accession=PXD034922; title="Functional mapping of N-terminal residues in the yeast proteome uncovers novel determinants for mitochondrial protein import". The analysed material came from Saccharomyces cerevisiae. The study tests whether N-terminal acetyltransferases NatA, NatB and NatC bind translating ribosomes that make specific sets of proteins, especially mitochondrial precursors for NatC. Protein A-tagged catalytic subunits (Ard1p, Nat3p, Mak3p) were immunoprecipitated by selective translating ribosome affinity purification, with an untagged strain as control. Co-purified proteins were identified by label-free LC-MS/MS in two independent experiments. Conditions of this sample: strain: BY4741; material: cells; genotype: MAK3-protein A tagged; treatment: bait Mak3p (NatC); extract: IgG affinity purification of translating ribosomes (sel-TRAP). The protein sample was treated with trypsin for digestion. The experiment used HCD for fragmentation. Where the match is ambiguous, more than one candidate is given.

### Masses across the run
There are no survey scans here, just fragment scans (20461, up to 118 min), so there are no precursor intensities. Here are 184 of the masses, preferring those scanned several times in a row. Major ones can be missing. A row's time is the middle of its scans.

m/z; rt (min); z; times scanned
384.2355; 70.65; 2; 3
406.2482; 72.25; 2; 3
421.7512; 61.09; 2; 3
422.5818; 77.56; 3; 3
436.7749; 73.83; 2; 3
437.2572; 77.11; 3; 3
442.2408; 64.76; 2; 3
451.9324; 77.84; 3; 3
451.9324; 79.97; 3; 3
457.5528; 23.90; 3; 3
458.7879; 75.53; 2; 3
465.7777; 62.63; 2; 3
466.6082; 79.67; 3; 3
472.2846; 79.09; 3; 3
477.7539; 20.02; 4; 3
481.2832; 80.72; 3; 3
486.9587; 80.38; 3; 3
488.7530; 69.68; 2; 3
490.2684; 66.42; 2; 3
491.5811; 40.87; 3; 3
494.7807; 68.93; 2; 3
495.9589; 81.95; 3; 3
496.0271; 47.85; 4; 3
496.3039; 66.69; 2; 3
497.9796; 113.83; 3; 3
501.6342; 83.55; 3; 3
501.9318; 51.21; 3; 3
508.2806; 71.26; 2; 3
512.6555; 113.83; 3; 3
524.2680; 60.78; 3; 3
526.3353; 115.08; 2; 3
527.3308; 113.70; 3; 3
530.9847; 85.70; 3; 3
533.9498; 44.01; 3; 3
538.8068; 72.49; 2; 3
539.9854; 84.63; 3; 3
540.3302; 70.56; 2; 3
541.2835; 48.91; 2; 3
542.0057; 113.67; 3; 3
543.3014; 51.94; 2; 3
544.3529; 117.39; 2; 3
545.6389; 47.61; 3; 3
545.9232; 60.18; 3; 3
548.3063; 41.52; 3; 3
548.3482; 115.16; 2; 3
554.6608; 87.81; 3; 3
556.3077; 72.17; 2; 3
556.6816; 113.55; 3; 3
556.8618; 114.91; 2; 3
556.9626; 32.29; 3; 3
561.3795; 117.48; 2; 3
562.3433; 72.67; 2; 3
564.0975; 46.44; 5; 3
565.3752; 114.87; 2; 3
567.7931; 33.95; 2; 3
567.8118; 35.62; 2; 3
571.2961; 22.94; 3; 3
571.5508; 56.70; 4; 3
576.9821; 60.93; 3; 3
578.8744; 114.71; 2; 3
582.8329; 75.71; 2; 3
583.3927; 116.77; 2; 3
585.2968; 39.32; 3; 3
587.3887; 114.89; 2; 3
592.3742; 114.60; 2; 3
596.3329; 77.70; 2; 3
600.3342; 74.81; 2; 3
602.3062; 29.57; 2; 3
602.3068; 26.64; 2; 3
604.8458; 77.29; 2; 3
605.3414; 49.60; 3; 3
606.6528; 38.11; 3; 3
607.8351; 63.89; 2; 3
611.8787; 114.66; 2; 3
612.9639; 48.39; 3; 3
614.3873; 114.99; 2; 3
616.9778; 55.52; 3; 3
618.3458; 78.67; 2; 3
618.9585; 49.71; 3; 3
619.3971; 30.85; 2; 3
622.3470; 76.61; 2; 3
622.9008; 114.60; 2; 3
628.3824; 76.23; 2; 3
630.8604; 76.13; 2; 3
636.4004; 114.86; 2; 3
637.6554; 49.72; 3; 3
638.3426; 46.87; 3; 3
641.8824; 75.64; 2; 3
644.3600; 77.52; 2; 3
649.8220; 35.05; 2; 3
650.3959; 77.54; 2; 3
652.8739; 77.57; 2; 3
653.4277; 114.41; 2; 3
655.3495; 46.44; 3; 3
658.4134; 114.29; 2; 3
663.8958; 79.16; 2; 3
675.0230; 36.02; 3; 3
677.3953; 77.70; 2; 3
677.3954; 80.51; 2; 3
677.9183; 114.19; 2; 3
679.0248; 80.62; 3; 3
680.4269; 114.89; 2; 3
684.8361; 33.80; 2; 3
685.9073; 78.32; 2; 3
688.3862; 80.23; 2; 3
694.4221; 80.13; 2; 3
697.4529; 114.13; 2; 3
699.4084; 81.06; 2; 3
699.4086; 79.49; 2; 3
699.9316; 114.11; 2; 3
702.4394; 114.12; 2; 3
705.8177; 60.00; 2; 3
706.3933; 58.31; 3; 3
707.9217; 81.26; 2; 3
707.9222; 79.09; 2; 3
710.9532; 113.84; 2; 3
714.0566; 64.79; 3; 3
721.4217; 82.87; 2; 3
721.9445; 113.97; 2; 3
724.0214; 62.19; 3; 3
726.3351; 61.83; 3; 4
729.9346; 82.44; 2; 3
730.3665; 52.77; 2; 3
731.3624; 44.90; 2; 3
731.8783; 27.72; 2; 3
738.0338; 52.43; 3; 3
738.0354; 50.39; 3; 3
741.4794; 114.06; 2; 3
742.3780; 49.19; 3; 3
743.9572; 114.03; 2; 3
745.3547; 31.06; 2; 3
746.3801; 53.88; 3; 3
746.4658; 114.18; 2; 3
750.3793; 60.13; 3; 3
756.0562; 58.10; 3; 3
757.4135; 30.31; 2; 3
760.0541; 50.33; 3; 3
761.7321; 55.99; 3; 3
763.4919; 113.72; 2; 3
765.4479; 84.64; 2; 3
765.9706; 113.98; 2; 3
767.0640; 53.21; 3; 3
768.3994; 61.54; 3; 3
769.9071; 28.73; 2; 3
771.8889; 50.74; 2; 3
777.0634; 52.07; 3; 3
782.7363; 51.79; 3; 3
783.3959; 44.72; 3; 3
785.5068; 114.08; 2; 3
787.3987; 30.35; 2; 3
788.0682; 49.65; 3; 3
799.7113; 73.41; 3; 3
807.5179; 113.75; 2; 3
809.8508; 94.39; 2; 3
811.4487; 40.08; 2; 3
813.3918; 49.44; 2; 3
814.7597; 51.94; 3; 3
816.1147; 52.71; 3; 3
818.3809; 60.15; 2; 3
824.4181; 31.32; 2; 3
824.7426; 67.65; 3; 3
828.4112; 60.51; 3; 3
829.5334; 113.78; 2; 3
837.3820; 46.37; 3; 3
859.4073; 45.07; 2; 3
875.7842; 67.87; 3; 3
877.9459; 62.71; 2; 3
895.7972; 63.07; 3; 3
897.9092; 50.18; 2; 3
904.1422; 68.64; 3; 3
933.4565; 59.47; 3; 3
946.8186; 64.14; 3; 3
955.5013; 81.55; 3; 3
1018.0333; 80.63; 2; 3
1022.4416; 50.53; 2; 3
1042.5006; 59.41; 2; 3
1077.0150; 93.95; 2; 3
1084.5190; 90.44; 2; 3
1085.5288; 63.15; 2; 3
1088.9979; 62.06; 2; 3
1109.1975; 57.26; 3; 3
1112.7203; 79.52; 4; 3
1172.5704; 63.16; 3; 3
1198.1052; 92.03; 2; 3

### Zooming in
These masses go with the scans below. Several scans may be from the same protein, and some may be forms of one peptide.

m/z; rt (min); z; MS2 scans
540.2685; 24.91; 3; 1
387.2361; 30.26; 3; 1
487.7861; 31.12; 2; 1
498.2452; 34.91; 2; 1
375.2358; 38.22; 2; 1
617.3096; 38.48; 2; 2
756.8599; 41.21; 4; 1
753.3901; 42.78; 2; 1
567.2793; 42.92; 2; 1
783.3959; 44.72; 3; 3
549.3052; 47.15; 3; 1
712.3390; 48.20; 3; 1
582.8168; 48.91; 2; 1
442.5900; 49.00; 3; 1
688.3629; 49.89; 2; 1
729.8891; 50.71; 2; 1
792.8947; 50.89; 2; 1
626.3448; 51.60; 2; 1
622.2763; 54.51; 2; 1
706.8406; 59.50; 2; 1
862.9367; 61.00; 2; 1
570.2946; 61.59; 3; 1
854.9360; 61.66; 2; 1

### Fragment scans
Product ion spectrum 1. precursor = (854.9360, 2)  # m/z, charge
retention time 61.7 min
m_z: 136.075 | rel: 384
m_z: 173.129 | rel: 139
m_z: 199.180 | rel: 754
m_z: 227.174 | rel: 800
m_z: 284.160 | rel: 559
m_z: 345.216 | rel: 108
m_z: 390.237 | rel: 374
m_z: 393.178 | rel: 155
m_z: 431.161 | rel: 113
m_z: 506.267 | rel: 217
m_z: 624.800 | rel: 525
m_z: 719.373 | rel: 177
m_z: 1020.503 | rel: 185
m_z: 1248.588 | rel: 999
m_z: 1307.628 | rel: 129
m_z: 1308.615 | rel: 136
Peak labels: {"Imm-Y": 136.08, "a2": 199.18, "b2": 227.17, "b3": 390.24, "y3": 393.18, "int(PMSD)": 431.16, "y4": 506.27, "y12²⁺": 624.80, "y7": 719.37, "y10": 1020.50, "y12": 1248.59}
Top candidate: LIYAPMSDVGGVLMDK
How sure: highly likely
Next best: none

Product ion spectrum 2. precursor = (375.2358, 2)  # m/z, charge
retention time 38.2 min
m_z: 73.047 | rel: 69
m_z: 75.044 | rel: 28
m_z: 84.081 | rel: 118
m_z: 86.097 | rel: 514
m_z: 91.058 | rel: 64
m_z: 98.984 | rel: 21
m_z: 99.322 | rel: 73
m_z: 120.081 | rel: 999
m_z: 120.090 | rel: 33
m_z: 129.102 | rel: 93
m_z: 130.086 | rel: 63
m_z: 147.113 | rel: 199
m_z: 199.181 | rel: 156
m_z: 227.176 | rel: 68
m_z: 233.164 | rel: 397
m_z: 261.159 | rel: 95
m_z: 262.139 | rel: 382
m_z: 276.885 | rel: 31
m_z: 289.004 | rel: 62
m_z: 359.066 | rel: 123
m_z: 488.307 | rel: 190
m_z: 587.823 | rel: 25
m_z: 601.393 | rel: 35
Peak labels: no ion series assigned
Top candidate: unidentified

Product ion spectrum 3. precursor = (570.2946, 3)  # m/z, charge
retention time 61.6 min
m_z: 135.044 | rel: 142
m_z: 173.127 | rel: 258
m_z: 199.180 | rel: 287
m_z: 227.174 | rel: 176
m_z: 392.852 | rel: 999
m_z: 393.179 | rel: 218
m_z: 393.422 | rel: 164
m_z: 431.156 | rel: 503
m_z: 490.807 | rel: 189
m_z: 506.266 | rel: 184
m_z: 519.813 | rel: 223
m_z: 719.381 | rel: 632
The same neutral mass as scan 1, in a different charge state and at about the same time. The peaks in common include scan 1's b2, y3, y4 and y7.
Peak labels: {"a2": 199.18, "b2": 227.17, "y3": 393.18, "int(PMSD)": 431.16, "y4": 506.27, "y7": 719.38}
Top candidate: LIYAPMSDVGGVLMDK
How sure: highly likely
Next best: none

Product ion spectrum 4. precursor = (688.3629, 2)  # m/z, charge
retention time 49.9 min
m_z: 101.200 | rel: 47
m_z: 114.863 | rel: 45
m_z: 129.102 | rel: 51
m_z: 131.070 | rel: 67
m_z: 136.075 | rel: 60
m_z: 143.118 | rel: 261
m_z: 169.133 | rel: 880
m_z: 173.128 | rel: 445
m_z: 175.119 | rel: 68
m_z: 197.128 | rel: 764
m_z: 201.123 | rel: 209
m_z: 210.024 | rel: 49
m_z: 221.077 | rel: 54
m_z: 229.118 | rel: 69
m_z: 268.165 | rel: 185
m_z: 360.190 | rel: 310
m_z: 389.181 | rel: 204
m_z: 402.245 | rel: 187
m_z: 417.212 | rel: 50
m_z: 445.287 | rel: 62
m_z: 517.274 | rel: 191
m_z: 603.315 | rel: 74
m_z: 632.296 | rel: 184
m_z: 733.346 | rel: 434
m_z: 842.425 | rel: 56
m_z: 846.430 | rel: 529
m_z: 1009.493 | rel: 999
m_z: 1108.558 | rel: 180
Peak labels: {"Imm-Y": 136.08, "a2": 143.12, "int(PV-CO)": 169.13, "y1": 175.12, "int(PV)": 197.13, "b3": 268.17, "int(PVY)": 360.19, "y3": 402.25, "y4": 517.27, "y10²⁺": 603.32, "y5": 632.30, "y6": 733.35, "y7": 846.43, "y8": 1009.49, "y9": 1108.56}
Top candidate: GLPVYLTDDNLR
How sure: almost certain
Next best: none

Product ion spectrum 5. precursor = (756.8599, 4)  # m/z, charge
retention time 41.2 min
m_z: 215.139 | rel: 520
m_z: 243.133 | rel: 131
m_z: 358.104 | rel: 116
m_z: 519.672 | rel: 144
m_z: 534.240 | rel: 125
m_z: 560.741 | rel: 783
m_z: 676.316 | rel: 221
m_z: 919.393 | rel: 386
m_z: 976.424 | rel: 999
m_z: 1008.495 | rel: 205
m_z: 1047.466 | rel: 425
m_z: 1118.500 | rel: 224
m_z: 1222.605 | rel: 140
Peak labels: {"a2": 215.14, "b2": 243.13, "y4": 534.24, "y6": 676.32, "y9": 919.39, "y10": 976.42, "b10-H2O": 1008.50, "y11": 1047.47, "y12": 1118.50, "b12": 1222.61}
Top candidate: EILSGFHNAGPVAGAGAASGAAAAGGDAAAEEEK
How sure: about even
Next best: none

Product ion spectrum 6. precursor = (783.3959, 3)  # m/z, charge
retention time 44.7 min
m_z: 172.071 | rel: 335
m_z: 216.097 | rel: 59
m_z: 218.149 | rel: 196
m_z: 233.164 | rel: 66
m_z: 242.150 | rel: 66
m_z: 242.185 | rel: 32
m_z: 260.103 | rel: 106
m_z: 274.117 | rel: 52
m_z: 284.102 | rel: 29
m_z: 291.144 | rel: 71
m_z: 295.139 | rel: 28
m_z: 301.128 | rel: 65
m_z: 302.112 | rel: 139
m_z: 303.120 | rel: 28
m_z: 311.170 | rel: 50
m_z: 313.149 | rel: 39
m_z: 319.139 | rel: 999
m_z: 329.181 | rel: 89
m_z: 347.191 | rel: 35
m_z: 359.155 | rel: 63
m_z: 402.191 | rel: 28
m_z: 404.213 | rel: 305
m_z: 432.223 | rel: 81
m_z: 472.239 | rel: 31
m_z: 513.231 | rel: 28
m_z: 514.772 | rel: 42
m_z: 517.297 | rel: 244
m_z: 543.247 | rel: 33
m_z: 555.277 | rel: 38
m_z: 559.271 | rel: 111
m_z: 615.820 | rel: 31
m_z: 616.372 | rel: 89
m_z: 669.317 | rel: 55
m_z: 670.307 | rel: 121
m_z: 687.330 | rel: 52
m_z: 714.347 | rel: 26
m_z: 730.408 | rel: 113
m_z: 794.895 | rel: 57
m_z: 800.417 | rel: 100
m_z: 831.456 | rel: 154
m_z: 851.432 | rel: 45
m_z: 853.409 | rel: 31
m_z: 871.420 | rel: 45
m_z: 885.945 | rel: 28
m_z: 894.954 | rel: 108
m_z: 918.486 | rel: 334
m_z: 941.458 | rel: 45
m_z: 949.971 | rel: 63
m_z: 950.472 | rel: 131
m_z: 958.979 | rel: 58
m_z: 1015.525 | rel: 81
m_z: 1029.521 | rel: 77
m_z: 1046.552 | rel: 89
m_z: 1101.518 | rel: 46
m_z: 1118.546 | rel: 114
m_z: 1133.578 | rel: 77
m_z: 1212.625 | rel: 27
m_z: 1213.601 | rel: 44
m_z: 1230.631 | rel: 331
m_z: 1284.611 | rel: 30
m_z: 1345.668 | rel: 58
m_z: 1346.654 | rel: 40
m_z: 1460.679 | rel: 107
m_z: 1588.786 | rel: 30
Peak labels: {"b2": 172.07, "int(QS)": 216.10, "y2": 218.15, "int(IQ)": 242.15, "int(LK)": 242.19, "a3": 291.14, "int(PSQ-H2O)": 295.14, "b3-H2O": 301.13, "b3-NH3": 302.11, "int(PSQ)": 313.15, "b3": 319.14, "y3-H2O": 329.18, "y3": 347.19, "int(KDD)": 359.16, "y4": 404.21, "b4": 432.22, "int(LKDD)": 472.24, "y10-H2O²⁺": 514.77, "y5": 517.30, "y12²⁺": 615.82, "y6": 616.37, "y7": 730.41, "y15²⁺": 794.90, "y8": 831.46, "y16²⁺": 851.43, "y17-H2O²⁺": 885.95, "y17²⁺": 894.95, "y9": 918.49, "y18-H2O²⁺": 949.97, "y18-NH3²⁺": 950.47, "y18²⁺": 958.98, "y19²⁺": 1015.53, "y10-NH3": 1029.52, "y10": 1046.55, "b10": 1118.55, "y11": 1133.58, "y12-H2O": 1212.63, "y12-NH3": 1213.60, "y12": 1230.63, "b12-H2O": 1284.61, "y13": 1345.67, "y14": 1460.68, "y15": 1588.79}
Top candidate: NGFIQSLKDDPSQSTNVLGEAK
How sure: almost certain
Next best: none

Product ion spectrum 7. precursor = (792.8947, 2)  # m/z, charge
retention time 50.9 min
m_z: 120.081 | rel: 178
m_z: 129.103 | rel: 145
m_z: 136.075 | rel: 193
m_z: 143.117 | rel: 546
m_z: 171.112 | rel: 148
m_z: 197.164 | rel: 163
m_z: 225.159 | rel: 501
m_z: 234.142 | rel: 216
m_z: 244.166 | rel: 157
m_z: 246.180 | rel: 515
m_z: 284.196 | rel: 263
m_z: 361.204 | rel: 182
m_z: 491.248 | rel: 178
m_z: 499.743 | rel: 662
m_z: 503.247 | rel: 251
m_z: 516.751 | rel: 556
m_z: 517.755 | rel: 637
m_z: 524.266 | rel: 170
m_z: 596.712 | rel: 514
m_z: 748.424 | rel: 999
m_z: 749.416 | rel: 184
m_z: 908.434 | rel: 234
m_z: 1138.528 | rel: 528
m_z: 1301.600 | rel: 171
Peak labels: {"y1-H2O": 129.10, "Imm-Y": 136.08, "a2": 143.12, "b2": 171.11, "y2": 234.14, "b3": 284.20, "y8": 908.43, "y10": 1138.53, "y11": 1301.60}
Top candidate: GILYTESELMVDSK
How sure: highly likely
Next best: none

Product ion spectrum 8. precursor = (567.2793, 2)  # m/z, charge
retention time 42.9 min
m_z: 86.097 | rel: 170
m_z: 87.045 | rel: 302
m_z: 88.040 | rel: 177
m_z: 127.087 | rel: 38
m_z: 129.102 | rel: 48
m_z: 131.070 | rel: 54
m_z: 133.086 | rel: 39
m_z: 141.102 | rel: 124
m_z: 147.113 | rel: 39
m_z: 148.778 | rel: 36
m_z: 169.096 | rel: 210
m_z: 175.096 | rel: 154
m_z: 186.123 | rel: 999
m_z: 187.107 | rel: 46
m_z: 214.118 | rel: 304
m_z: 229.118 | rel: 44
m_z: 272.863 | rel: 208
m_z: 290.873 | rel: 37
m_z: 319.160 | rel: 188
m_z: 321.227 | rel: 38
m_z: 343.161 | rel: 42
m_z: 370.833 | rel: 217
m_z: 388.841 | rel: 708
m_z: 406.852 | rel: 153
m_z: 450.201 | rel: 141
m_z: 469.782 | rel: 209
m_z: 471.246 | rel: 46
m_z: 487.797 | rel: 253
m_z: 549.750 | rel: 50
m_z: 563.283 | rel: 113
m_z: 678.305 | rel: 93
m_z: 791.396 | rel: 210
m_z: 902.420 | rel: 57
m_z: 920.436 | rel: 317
Peak labels: {"Imm-L/I": 86.10, "Imm-D": 88.04, "y1-H2O": 129.10, "y1": 147.11, "a2": 186.12, "b2": 214.12, "int(VE)": 229.12, "y3": 319.16, "b3": 343.16, "y4": 450.20, "int(ELDI)": 471.25, "y5": 563.28, "y6": 678.31, "y7": 791.40, "y8-H2O": 902.42, "y8": 920.44}
Top candidate: NVELDIMGDK
How sure: almost certain
Next best: none

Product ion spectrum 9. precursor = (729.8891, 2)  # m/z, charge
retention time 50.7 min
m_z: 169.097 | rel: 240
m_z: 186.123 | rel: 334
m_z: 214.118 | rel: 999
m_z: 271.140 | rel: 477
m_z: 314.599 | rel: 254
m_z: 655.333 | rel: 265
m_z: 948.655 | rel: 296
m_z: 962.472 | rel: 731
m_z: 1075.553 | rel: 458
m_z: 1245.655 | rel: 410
Peak labels: {"a2": 186.12, "b2": 214.12, "b3": 271.14, "y9": 962.47, "y10": 1075.55, "y12": 1245.66}
Top candidate: NVGIITGDMLVNGR
How sure: highly likely
Next best: none

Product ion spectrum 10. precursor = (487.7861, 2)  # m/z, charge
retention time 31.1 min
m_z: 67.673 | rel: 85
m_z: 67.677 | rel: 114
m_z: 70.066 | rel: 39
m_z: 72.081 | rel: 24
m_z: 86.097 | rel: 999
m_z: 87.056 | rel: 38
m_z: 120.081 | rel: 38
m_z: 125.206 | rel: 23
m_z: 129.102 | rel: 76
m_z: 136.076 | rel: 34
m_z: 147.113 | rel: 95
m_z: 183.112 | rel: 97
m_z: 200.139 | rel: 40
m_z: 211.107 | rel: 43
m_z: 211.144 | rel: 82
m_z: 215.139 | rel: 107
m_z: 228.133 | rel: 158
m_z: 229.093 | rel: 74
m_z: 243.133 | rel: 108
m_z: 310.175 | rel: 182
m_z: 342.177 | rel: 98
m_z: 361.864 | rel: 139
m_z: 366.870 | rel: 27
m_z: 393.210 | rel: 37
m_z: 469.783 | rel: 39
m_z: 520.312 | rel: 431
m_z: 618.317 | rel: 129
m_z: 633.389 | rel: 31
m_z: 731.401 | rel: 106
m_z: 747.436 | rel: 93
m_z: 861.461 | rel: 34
Peak labels: {"Imm-P": 70.07, "Imm-L/I": 86.10, "Imm-N": 87.06, "y1-H2O": 129.10, "Imm-Y": 136.08, "y1": 147.11, "a2": 200.14, "b2-NH3": 211.11, "int(IP)": 211.14, "b2": 228.13, "int(NN)": 229.09, "y2": 310.18, "b3": 342.18, "y4": 520.31, "y5": 633.39, "y6": 747.44}
Top candidate: LNNIPIYK
How sure: almost certain
Next best: none

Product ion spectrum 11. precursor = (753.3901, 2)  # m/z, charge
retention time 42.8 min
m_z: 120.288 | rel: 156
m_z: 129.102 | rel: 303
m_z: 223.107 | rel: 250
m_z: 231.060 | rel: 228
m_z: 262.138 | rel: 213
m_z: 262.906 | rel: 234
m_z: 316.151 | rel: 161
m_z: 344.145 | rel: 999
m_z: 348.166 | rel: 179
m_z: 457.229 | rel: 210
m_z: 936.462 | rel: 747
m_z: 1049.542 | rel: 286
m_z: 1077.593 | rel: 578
Peak labels: {"y1-H2O": 129.10, "b2": 231.06, "a3": 316.15, "b3": 344.15, "b4": 457.23, "y9": 936.46, "y10": 1049.54}
Top candidate: DDLLITTGTDSQVK
How sure: highly likely
Next best: none

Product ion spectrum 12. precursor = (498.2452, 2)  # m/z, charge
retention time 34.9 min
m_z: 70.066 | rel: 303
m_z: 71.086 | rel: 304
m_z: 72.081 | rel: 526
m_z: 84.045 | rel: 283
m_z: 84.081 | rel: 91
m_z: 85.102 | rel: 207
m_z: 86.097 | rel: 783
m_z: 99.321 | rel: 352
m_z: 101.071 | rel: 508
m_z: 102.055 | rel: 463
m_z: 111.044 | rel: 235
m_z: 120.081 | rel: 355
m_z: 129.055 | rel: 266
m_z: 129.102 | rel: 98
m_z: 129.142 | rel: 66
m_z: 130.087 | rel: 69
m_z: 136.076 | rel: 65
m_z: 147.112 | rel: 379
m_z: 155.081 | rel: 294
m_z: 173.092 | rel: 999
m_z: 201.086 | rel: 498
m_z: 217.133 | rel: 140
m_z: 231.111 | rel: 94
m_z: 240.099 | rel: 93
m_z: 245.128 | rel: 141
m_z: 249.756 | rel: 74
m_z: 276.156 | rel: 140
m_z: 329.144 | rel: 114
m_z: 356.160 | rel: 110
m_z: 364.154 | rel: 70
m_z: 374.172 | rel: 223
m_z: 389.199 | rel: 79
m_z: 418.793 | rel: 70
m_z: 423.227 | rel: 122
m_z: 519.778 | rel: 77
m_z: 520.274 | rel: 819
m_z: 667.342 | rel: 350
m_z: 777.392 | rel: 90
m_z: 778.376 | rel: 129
Peak labels: {"Imm-P": 70.07, "Imm-E-H2O": 84.05, "Imm-K-NH3": 84.08, "Imm-Q": 101.07, "Imm-E": 102.06, "Imm-F": 120.08, "y1-H2O": 129.10, "y1-NH3": 130.09, "y1": 147.11, "a2": 173.09, "b2": 201.09, "int(FP-CO)": 217.13, "int(FP)": 245.13, "y2": 276.16, "b3": 329.14, "int(PFE-H2O)": 356.16, "int(PFE)": 374.17, "y6-H2O²⁺": 389.20, "y3": 423.23, "y4": 520.27, "y5": 667.34, "y6-H2O": 777.39, "y6-NH3": 778.38}
Top candidate: AEQFPFEK
How sure: almost certain
Next best: none

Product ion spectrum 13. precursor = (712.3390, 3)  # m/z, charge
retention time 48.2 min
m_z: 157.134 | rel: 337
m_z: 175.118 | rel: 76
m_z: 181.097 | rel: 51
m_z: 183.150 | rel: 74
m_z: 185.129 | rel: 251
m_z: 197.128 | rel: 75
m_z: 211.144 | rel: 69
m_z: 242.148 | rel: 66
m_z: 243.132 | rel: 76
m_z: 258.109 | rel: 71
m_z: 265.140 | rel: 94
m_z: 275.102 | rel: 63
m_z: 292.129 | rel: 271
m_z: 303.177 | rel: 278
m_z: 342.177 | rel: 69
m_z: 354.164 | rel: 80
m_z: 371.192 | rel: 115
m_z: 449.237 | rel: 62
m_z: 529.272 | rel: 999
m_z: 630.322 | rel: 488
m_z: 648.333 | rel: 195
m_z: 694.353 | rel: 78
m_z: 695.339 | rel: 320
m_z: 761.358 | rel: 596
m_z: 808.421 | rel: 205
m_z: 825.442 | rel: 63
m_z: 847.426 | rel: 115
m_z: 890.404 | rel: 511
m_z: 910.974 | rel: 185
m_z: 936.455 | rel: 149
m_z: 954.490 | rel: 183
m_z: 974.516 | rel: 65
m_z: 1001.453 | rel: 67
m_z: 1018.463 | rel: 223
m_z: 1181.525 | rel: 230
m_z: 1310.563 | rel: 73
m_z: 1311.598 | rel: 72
Peak labels: {"y1": 175.12, "b2": 242.15, "int(LE)": 243.13, "int(QE)": 258.11, "y4²⁺": 265.14, "int(YQ)": 292.13, "y2": 303.18, "int(INN)": 342.18, "b3-NH3": 354.16, "b3": 371.19, "y4": 529.27, "y5": 630.32, "b6-H2O": 694.35, "b6-NH3": 695.34, "y6": 761.36, "b7-NH3": 808.42, "b7": 825.44, "y7": 890.40, "b8": 954.49, "y8": 1018.46, "y9": 1181.53, "y10": 1310.56}
Top candidate: QLEINNIEYQEMTPEQR
How sure: almost certain
Next best: none

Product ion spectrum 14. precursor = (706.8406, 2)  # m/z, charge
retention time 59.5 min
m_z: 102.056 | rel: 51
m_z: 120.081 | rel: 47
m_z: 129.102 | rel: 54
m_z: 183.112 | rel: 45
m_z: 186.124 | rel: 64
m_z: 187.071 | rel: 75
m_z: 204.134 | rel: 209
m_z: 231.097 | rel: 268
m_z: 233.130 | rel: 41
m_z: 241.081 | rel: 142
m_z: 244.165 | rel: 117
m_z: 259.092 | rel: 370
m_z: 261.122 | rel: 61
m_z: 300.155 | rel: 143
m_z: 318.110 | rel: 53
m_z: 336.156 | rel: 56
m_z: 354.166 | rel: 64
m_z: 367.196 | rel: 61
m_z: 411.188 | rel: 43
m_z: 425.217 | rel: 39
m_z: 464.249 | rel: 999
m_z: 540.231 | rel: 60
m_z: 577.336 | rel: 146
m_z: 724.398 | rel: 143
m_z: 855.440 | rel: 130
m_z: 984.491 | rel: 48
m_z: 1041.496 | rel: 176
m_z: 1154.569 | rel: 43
Peak labels: {"a1": 102.06, "Imm-F": 120.08, "y1-H2O": 129.10, "y2-H2O": 186.12, "int(GE)": 187.07, "y2": 204.13, "a2": 231.10, "int(PY-CO)": 233.13, "b2-H2O": 241.08, "b2": 259.09, "int(PY)": 261.12, "int(ELG)": 300.16, "int(GEM)": 318.11, "b3-H2O": 354.17, "y3": 367.20, "b4-H2O": 411.19, "y4": 464.25, "b5-H2O": 540.23, "y5": 577.34, "y6": 724.40, "y7": 855.44, "y8": 984.49, "y9": 1041.50, "y10": 1154.57}
Top candidate: EELGEMFLPYGK
How sure: almost certain
Next best: none

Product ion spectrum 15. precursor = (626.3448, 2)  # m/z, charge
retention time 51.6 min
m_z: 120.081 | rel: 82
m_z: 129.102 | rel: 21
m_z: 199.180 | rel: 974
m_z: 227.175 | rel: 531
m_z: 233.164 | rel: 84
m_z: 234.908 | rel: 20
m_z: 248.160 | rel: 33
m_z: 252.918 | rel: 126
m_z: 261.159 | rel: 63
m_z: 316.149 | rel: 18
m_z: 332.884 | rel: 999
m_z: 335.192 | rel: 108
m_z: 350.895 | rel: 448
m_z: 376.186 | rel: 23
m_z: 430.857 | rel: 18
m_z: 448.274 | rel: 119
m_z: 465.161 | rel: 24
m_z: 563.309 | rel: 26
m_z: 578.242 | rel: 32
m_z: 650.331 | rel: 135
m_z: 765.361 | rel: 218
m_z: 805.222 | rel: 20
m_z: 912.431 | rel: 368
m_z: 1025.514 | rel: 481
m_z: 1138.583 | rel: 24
Peak labels: {"Imm-F": 120.08, "y1-H2O": 129.10, "a2": 199.18, "b2": 227.18, "int(IF-CO)": 233.16, "y2": 248.16, "int(IF)": 261.16, "int(SDL)": 316.15, "y3": 335.19, "int(IFD)": 376.19, "y4": 448.27, "int(FDSD)": 465.16, "y5": 563.31, "y6": 650.33, "y7": 765.36, "y8": 912.43, "y9": 1025.51}
Top candidate: IIIFDSDLSTK
How sure: almost certain
Next best: none

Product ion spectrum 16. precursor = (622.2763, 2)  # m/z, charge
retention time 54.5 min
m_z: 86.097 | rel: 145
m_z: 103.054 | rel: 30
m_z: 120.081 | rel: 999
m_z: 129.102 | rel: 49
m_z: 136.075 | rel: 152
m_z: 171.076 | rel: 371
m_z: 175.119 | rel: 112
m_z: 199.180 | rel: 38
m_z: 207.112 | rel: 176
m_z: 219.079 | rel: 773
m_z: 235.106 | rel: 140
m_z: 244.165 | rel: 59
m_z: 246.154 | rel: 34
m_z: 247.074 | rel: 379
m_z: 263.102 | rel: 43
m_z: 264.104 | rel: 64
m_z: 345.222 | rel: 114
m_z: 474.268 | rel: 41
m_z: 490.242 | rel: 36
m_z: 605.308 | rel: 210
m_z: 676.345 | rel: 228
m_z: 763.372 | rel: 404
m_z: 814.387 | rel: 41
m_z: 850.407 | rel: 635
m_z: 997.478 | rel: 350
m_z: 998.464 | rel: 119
Peak labels: {"Imm-F": 120.08, "y1": 175.12, "int(FS-CO)": 207.11, "a2": 219.08, "int(FS)": 235.11, "y2": 246.15, "b2": 247.07, "y3": 345.22, "y4": 474.27, "y9-H2O²⁺": 490.24, "y5": 605.31, "y6": 676.35, "y7": 763.37, "y8": 850.41, "y9": 997.48}
Top candidate: DMFSSAMEVAR
How sure: almost certain
Next best: none

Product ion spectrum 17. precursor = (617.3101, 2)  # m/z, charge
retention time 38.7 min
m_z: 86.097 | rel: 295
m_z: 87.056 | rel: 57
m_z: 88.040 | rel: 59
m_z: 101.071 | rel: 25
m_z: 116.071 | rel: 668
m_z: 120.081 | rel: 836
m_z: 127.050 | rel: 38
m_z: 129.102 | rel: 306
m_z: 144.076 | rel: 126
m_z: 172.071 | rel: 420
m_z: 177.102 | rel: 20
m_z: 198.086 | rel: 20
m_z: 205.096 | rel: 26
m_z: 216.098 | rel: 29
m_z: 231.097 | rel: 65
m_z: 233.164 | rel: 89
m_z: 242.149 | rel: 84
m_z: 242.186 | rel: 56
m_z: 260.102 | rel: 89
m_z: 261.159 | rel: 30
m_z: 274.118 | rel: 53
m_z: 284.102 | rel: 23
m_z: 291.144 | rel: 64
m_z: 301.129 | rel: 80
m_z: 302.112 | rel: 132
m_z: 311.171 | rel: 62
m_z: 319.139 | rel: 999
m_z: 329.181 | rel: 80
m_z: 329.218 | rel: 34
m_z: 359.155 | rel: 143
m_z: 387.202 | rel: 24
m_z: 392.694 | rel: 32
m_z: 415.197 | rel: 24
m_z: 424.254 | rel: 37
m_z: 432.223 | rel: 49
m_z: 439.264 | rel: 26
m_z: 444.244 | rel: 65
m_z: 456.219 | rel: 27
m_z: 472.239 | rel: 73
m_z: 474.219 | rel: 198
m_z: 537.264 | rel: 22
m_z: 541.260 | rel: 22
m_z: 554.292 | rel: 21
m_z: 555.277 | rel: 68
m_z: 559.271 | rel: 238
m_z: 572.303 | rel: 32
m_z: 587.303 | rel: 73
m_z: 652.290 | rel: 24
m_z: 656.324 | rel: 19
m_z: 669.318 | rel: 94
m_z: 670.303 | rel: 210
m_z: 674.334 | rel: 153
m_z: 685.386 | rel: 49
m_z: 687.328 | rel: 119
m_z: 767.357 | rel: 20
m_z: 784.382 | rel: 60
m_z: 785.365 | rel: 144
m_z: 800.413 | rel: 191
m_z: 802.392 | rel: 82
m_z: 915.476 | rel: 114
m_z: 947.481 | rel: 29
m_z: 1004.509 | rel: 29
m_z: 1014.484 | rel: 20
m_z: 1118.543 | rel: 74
Compared with scan 6, this peptide measures about 1114.56 Da lighter. Shared peaks include that scan's b2, b3, b4 and b10. Moved by the same mass: scan 6's y12 to 116.07 (y1 here), y15 to 474.22 (y4 here).
Peak labels: {"Imm-L/I": 86.10, "a1": 87.06, "Imm-D": 88.04, "Imm-Q": 101.07, "y1": 116.07, "Imm-F": 120.08, "a2": 144.08, "b2": 172.07, "int(GF-CO)": 177.10, "int(QS-H2O)": 198.09, "int(GF)": 205.10, "int(QS)": 216.10, "y2": 231.10, "int(FI-CO)": 233.16, "int(IQ)": 242.15, "int(LK)": 242.19, "int(FI)": 261.16, "a3": 291.14, "b3-H2O": 301.13, "b3-NH3": 302.11, "int(IQS-H2O)": 311.17, "b3": 319.14, "int(IQS)": 329.18, "int(SLK)": 329.22, "int(KDD)": 359.16, "y7-H2O²⁺": 392.69, "b4-NH3": 415.20, "b4": 432.22, "int(SLKD)": 444.24, "int(LKDD)": 472.24, "y4": 474.22, "y5": 587.30, "y6-H2O": 656.32, "y6": 674.33, "y7-H2O": 784.38, "y7-NH3": 785.37, "y7": 802.39, "y8": 915.48, "b10": 1118.54}
Top candidate: NGFIQSLKDDP
How sure: almost certain
Next best: none

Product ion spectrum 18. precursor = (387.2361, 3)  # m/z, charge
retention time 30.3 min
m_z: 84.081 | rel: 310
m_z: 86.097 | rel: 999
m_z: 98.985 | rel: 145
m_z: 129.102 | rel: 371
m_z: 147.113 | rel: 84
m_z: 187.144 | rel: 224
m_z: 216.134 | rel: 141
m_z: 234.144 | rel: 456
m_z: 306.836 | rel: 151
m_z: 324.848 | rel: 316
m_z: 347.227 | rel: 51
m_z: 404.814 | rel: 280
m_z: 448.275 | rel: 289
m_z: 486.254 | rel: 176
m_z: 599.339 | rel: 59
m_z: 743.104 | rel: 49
Peak labels: {"Imm-K-NH3": 84.08, "Imm-L/I": 86.10, "y1-H2O": 129.10, "y1": 147.11, "y2-H2O": 216.13, "y2": 234.14, "y3": 347.23, "y4": 448.28, "b4": 486.25, "b5": 599.34}
Top candidate: LKEDILTISK
How sure: almost certain
Next best: none

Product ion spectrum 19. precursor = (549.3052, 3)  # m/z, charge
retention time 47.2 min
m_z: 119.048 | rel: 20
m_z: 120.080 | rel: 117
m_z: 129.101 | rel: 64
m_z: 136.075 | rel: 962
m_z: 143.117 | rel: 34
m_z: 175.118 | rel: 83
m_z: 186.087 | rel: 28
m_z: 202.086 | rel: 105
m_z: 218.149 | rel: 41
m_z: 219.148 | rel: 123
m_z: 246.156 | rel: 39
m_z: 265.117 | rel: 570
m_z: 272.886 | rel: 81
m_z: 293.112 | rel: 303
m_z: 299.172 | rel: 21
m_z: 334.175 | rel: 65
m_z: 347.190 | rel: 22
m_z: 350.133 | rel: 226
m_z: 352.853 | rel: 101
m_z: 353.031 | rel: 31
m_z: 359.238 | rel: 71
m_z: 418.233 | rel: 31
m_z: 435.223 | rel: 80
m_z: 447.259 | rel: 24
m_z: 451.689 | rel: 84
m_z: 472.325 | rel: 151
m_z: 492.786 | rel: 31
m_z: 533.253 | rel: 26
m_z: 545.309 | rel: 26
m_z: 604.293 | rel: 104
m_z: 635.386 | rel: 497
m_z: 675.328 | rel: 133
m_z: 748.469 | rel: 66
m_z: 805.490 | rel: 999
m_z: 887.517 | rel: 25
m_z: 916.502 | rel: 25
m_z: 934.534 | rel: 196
Peak labels: no ion series assigned
Top candidate: no confident match

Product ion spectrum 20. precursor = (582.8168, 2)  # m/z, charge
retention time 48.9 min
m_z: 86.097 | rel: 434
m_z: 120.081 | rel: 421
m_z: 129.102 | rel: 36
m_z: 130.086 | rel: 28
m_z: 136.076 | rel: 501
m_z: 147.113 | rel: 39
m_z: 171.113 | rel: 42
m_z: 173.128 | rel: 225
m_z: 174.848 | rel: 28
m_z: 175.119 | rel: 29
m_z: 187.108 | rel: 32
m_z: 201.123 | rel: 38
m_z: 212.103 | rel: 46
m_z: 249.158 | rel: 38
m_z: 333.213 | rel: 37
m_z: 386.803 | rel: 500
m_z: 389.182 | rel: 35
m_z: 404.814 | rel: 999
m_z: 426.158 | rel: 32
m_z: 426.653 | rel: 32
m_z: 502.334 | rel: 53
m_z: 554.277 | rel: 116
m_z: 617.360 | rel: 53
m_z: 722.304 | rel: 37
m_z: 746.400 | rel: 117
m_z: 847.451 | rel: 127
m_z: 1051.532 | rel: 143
Peak labels: {"Imm-L/I": 86.10, "Imm-F": 120.08, "b2": 171.11, "y1": 175.12, "y4": 502.33, "y5": 617.36, "y6": 746.40, "y7": 847.45, "y9": 1051.53}
Top candidate: IGFTEDLITR
How sure: almost certain
Next best: none

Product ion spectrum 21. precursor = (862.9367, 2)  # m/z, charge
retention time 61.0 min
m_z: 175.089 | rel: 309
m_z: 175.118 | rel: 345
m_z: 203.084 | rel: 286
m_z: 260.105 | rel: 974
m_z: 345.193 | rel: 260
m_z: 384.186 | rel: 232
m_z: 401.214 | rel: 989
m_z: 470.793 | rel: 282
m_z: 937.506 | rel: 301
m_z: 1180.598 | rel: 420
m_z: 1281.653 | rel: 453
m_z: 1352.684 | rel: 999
Peak labels: {"a2": 175.09, "y1": 175.12, "b2": 203.08, "b3": 260.11, "y3-NH3": 384.19, "y3": 401.21, "y7": 937.51, "y10": 1180.60, "y11": 1281.65, "y12": 1352.68}
Top candidate: MAGIATGADYIFIPER
How sure: almost certain
Next best: none

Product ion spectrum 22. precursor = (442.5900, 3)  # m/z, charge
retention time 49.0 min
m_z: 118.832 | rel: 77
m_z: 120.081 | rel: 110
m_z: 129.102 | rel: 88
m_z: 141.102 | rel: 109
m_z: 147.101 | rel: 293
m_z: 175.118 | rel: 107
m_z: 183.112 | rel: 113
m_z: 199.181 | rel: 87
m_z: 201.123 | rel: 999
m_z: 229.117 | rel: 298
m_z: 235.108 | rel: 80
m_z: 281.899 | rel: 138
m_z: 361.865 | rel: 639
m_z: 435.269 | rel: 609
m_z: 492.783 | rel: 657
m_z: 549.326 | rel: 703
Peak labels: {"y1": 175.12, "a2": 201.12, "b2": 229.12, "y8²⁺": 435.27, "y9²⁺": 492.78, "y10²⁺": 549.33}
Top candidate: DLIDSALLRPGR
How sure: highly likely
Next best: none

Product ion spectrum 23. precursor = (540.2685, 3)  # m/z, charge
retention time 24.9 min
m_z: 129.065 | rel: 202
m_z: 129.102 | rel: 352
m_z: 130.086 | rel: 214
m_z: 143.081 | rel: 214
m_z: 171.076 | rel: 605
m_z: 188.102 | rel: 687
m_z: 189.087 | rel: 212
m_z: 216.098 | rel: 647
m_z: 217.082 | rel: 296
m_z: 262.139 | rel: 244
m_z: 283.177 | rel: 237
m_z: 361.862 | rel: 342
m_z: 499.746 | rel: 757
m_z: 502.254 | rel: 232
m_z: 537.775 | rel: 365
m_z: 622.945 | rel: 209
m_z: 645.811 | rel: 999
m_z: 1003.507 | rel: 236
Peak labels: {"int(AG)": 129.07, "y1-H2O": 129.10, "y1-NH3": 130.09, "a2": 188.10, "int(SE-CO)": 189.09, "b2": 216.10, "int(SE)": 217.08, "y2": 262.14, "y9²⁺": 502.25, "y10²⁺": 537.78, "y12²⁺": 645.81, "y9": 1003.51}
Top candidate: NTISEAGDKLEQADK
How sure: highly likely
Next best: none

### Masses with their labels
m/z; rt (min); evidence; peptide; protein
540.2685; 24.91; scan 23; NTISEAGDKLEQADK; SSA2 (or a close relative)
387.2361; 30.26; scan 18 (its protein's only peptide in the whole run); LKEDILTISK; DYN2 (rests on one peptide)
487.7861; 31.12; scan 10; LNNIPIYK; MAP1
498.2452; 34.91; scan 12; AEQFPFEK; SSZ1
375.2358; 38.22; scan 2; unlabelled; -
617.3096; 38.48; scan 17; NGFIQSLKDDP; spa of Staphylococcus aureus, a contaminant
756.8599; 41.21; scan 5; EILSGFHNAGPVAGAGAASGAAAAGGDAAAEEEK (uncertain); RPP1B, if the peptide is right
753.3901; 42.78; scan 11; DDLLITTGTDSQVK; DIP2
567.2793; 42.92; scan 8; NVELDIMGDK; RPF2
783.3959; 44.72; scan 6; NGFIQSLKDDPSQSTNVLGEAK; spa of Staphylococcus aureus, a contaminant
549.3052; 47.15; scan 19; unlabelled; -
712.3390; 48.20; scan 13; QLEINNIEYQEMTPEQR; BMS1
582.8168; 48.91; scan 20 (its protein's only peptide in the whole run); IGFTEDLITR; PAD1 (rests on one peptide)
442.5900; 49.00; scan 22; DLIDSALLRPGR; SEC18 (or a close relative)
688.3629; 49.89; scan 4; GLPVYLTDDNLR; MRD1
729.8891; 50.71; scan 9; NVGIITGDMLVNGR; SNQ2
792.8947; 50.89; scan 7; GILYTESELMVDSK; SIF2
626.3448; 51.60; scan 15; IIIFDSDLSTK; NAN1
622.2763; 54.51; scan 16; DMFSSAMEVAR; BMS1
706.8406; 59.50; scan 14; EELGEMFLPYGK; MRD1
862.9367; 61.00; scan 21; MAGIATGADYIFIPER; PFK1
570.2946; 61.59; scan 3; LIYAPMSDVGGVLMDK; BMS1
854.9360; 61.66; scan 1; LIYAPMSDVGGVLMDK; BMS1

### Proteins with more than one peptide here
- Scans 1, 3, 13 and 16: 3 peptides of Ribosome biogenesis protein BMS1 (BMS1, Q08965). These scans cover residues 353-368, 761-777 and 950-960 of its 1183 residues.
- Scans 4 and 14: 2 peptides of Multiple RNA-binding domain-containing protein 1 (MRD1, Q06106). These scans cover residues 8-19 and 546-557 of its 887 residues.
- Scans 6 and 17: 2 peptides of Immunoglobulin G-binding protein A (spa, P38507, Staphylococcus aureus), a common contaminant. These scans cover residues 62-72 and 123-144 of its 508 residues.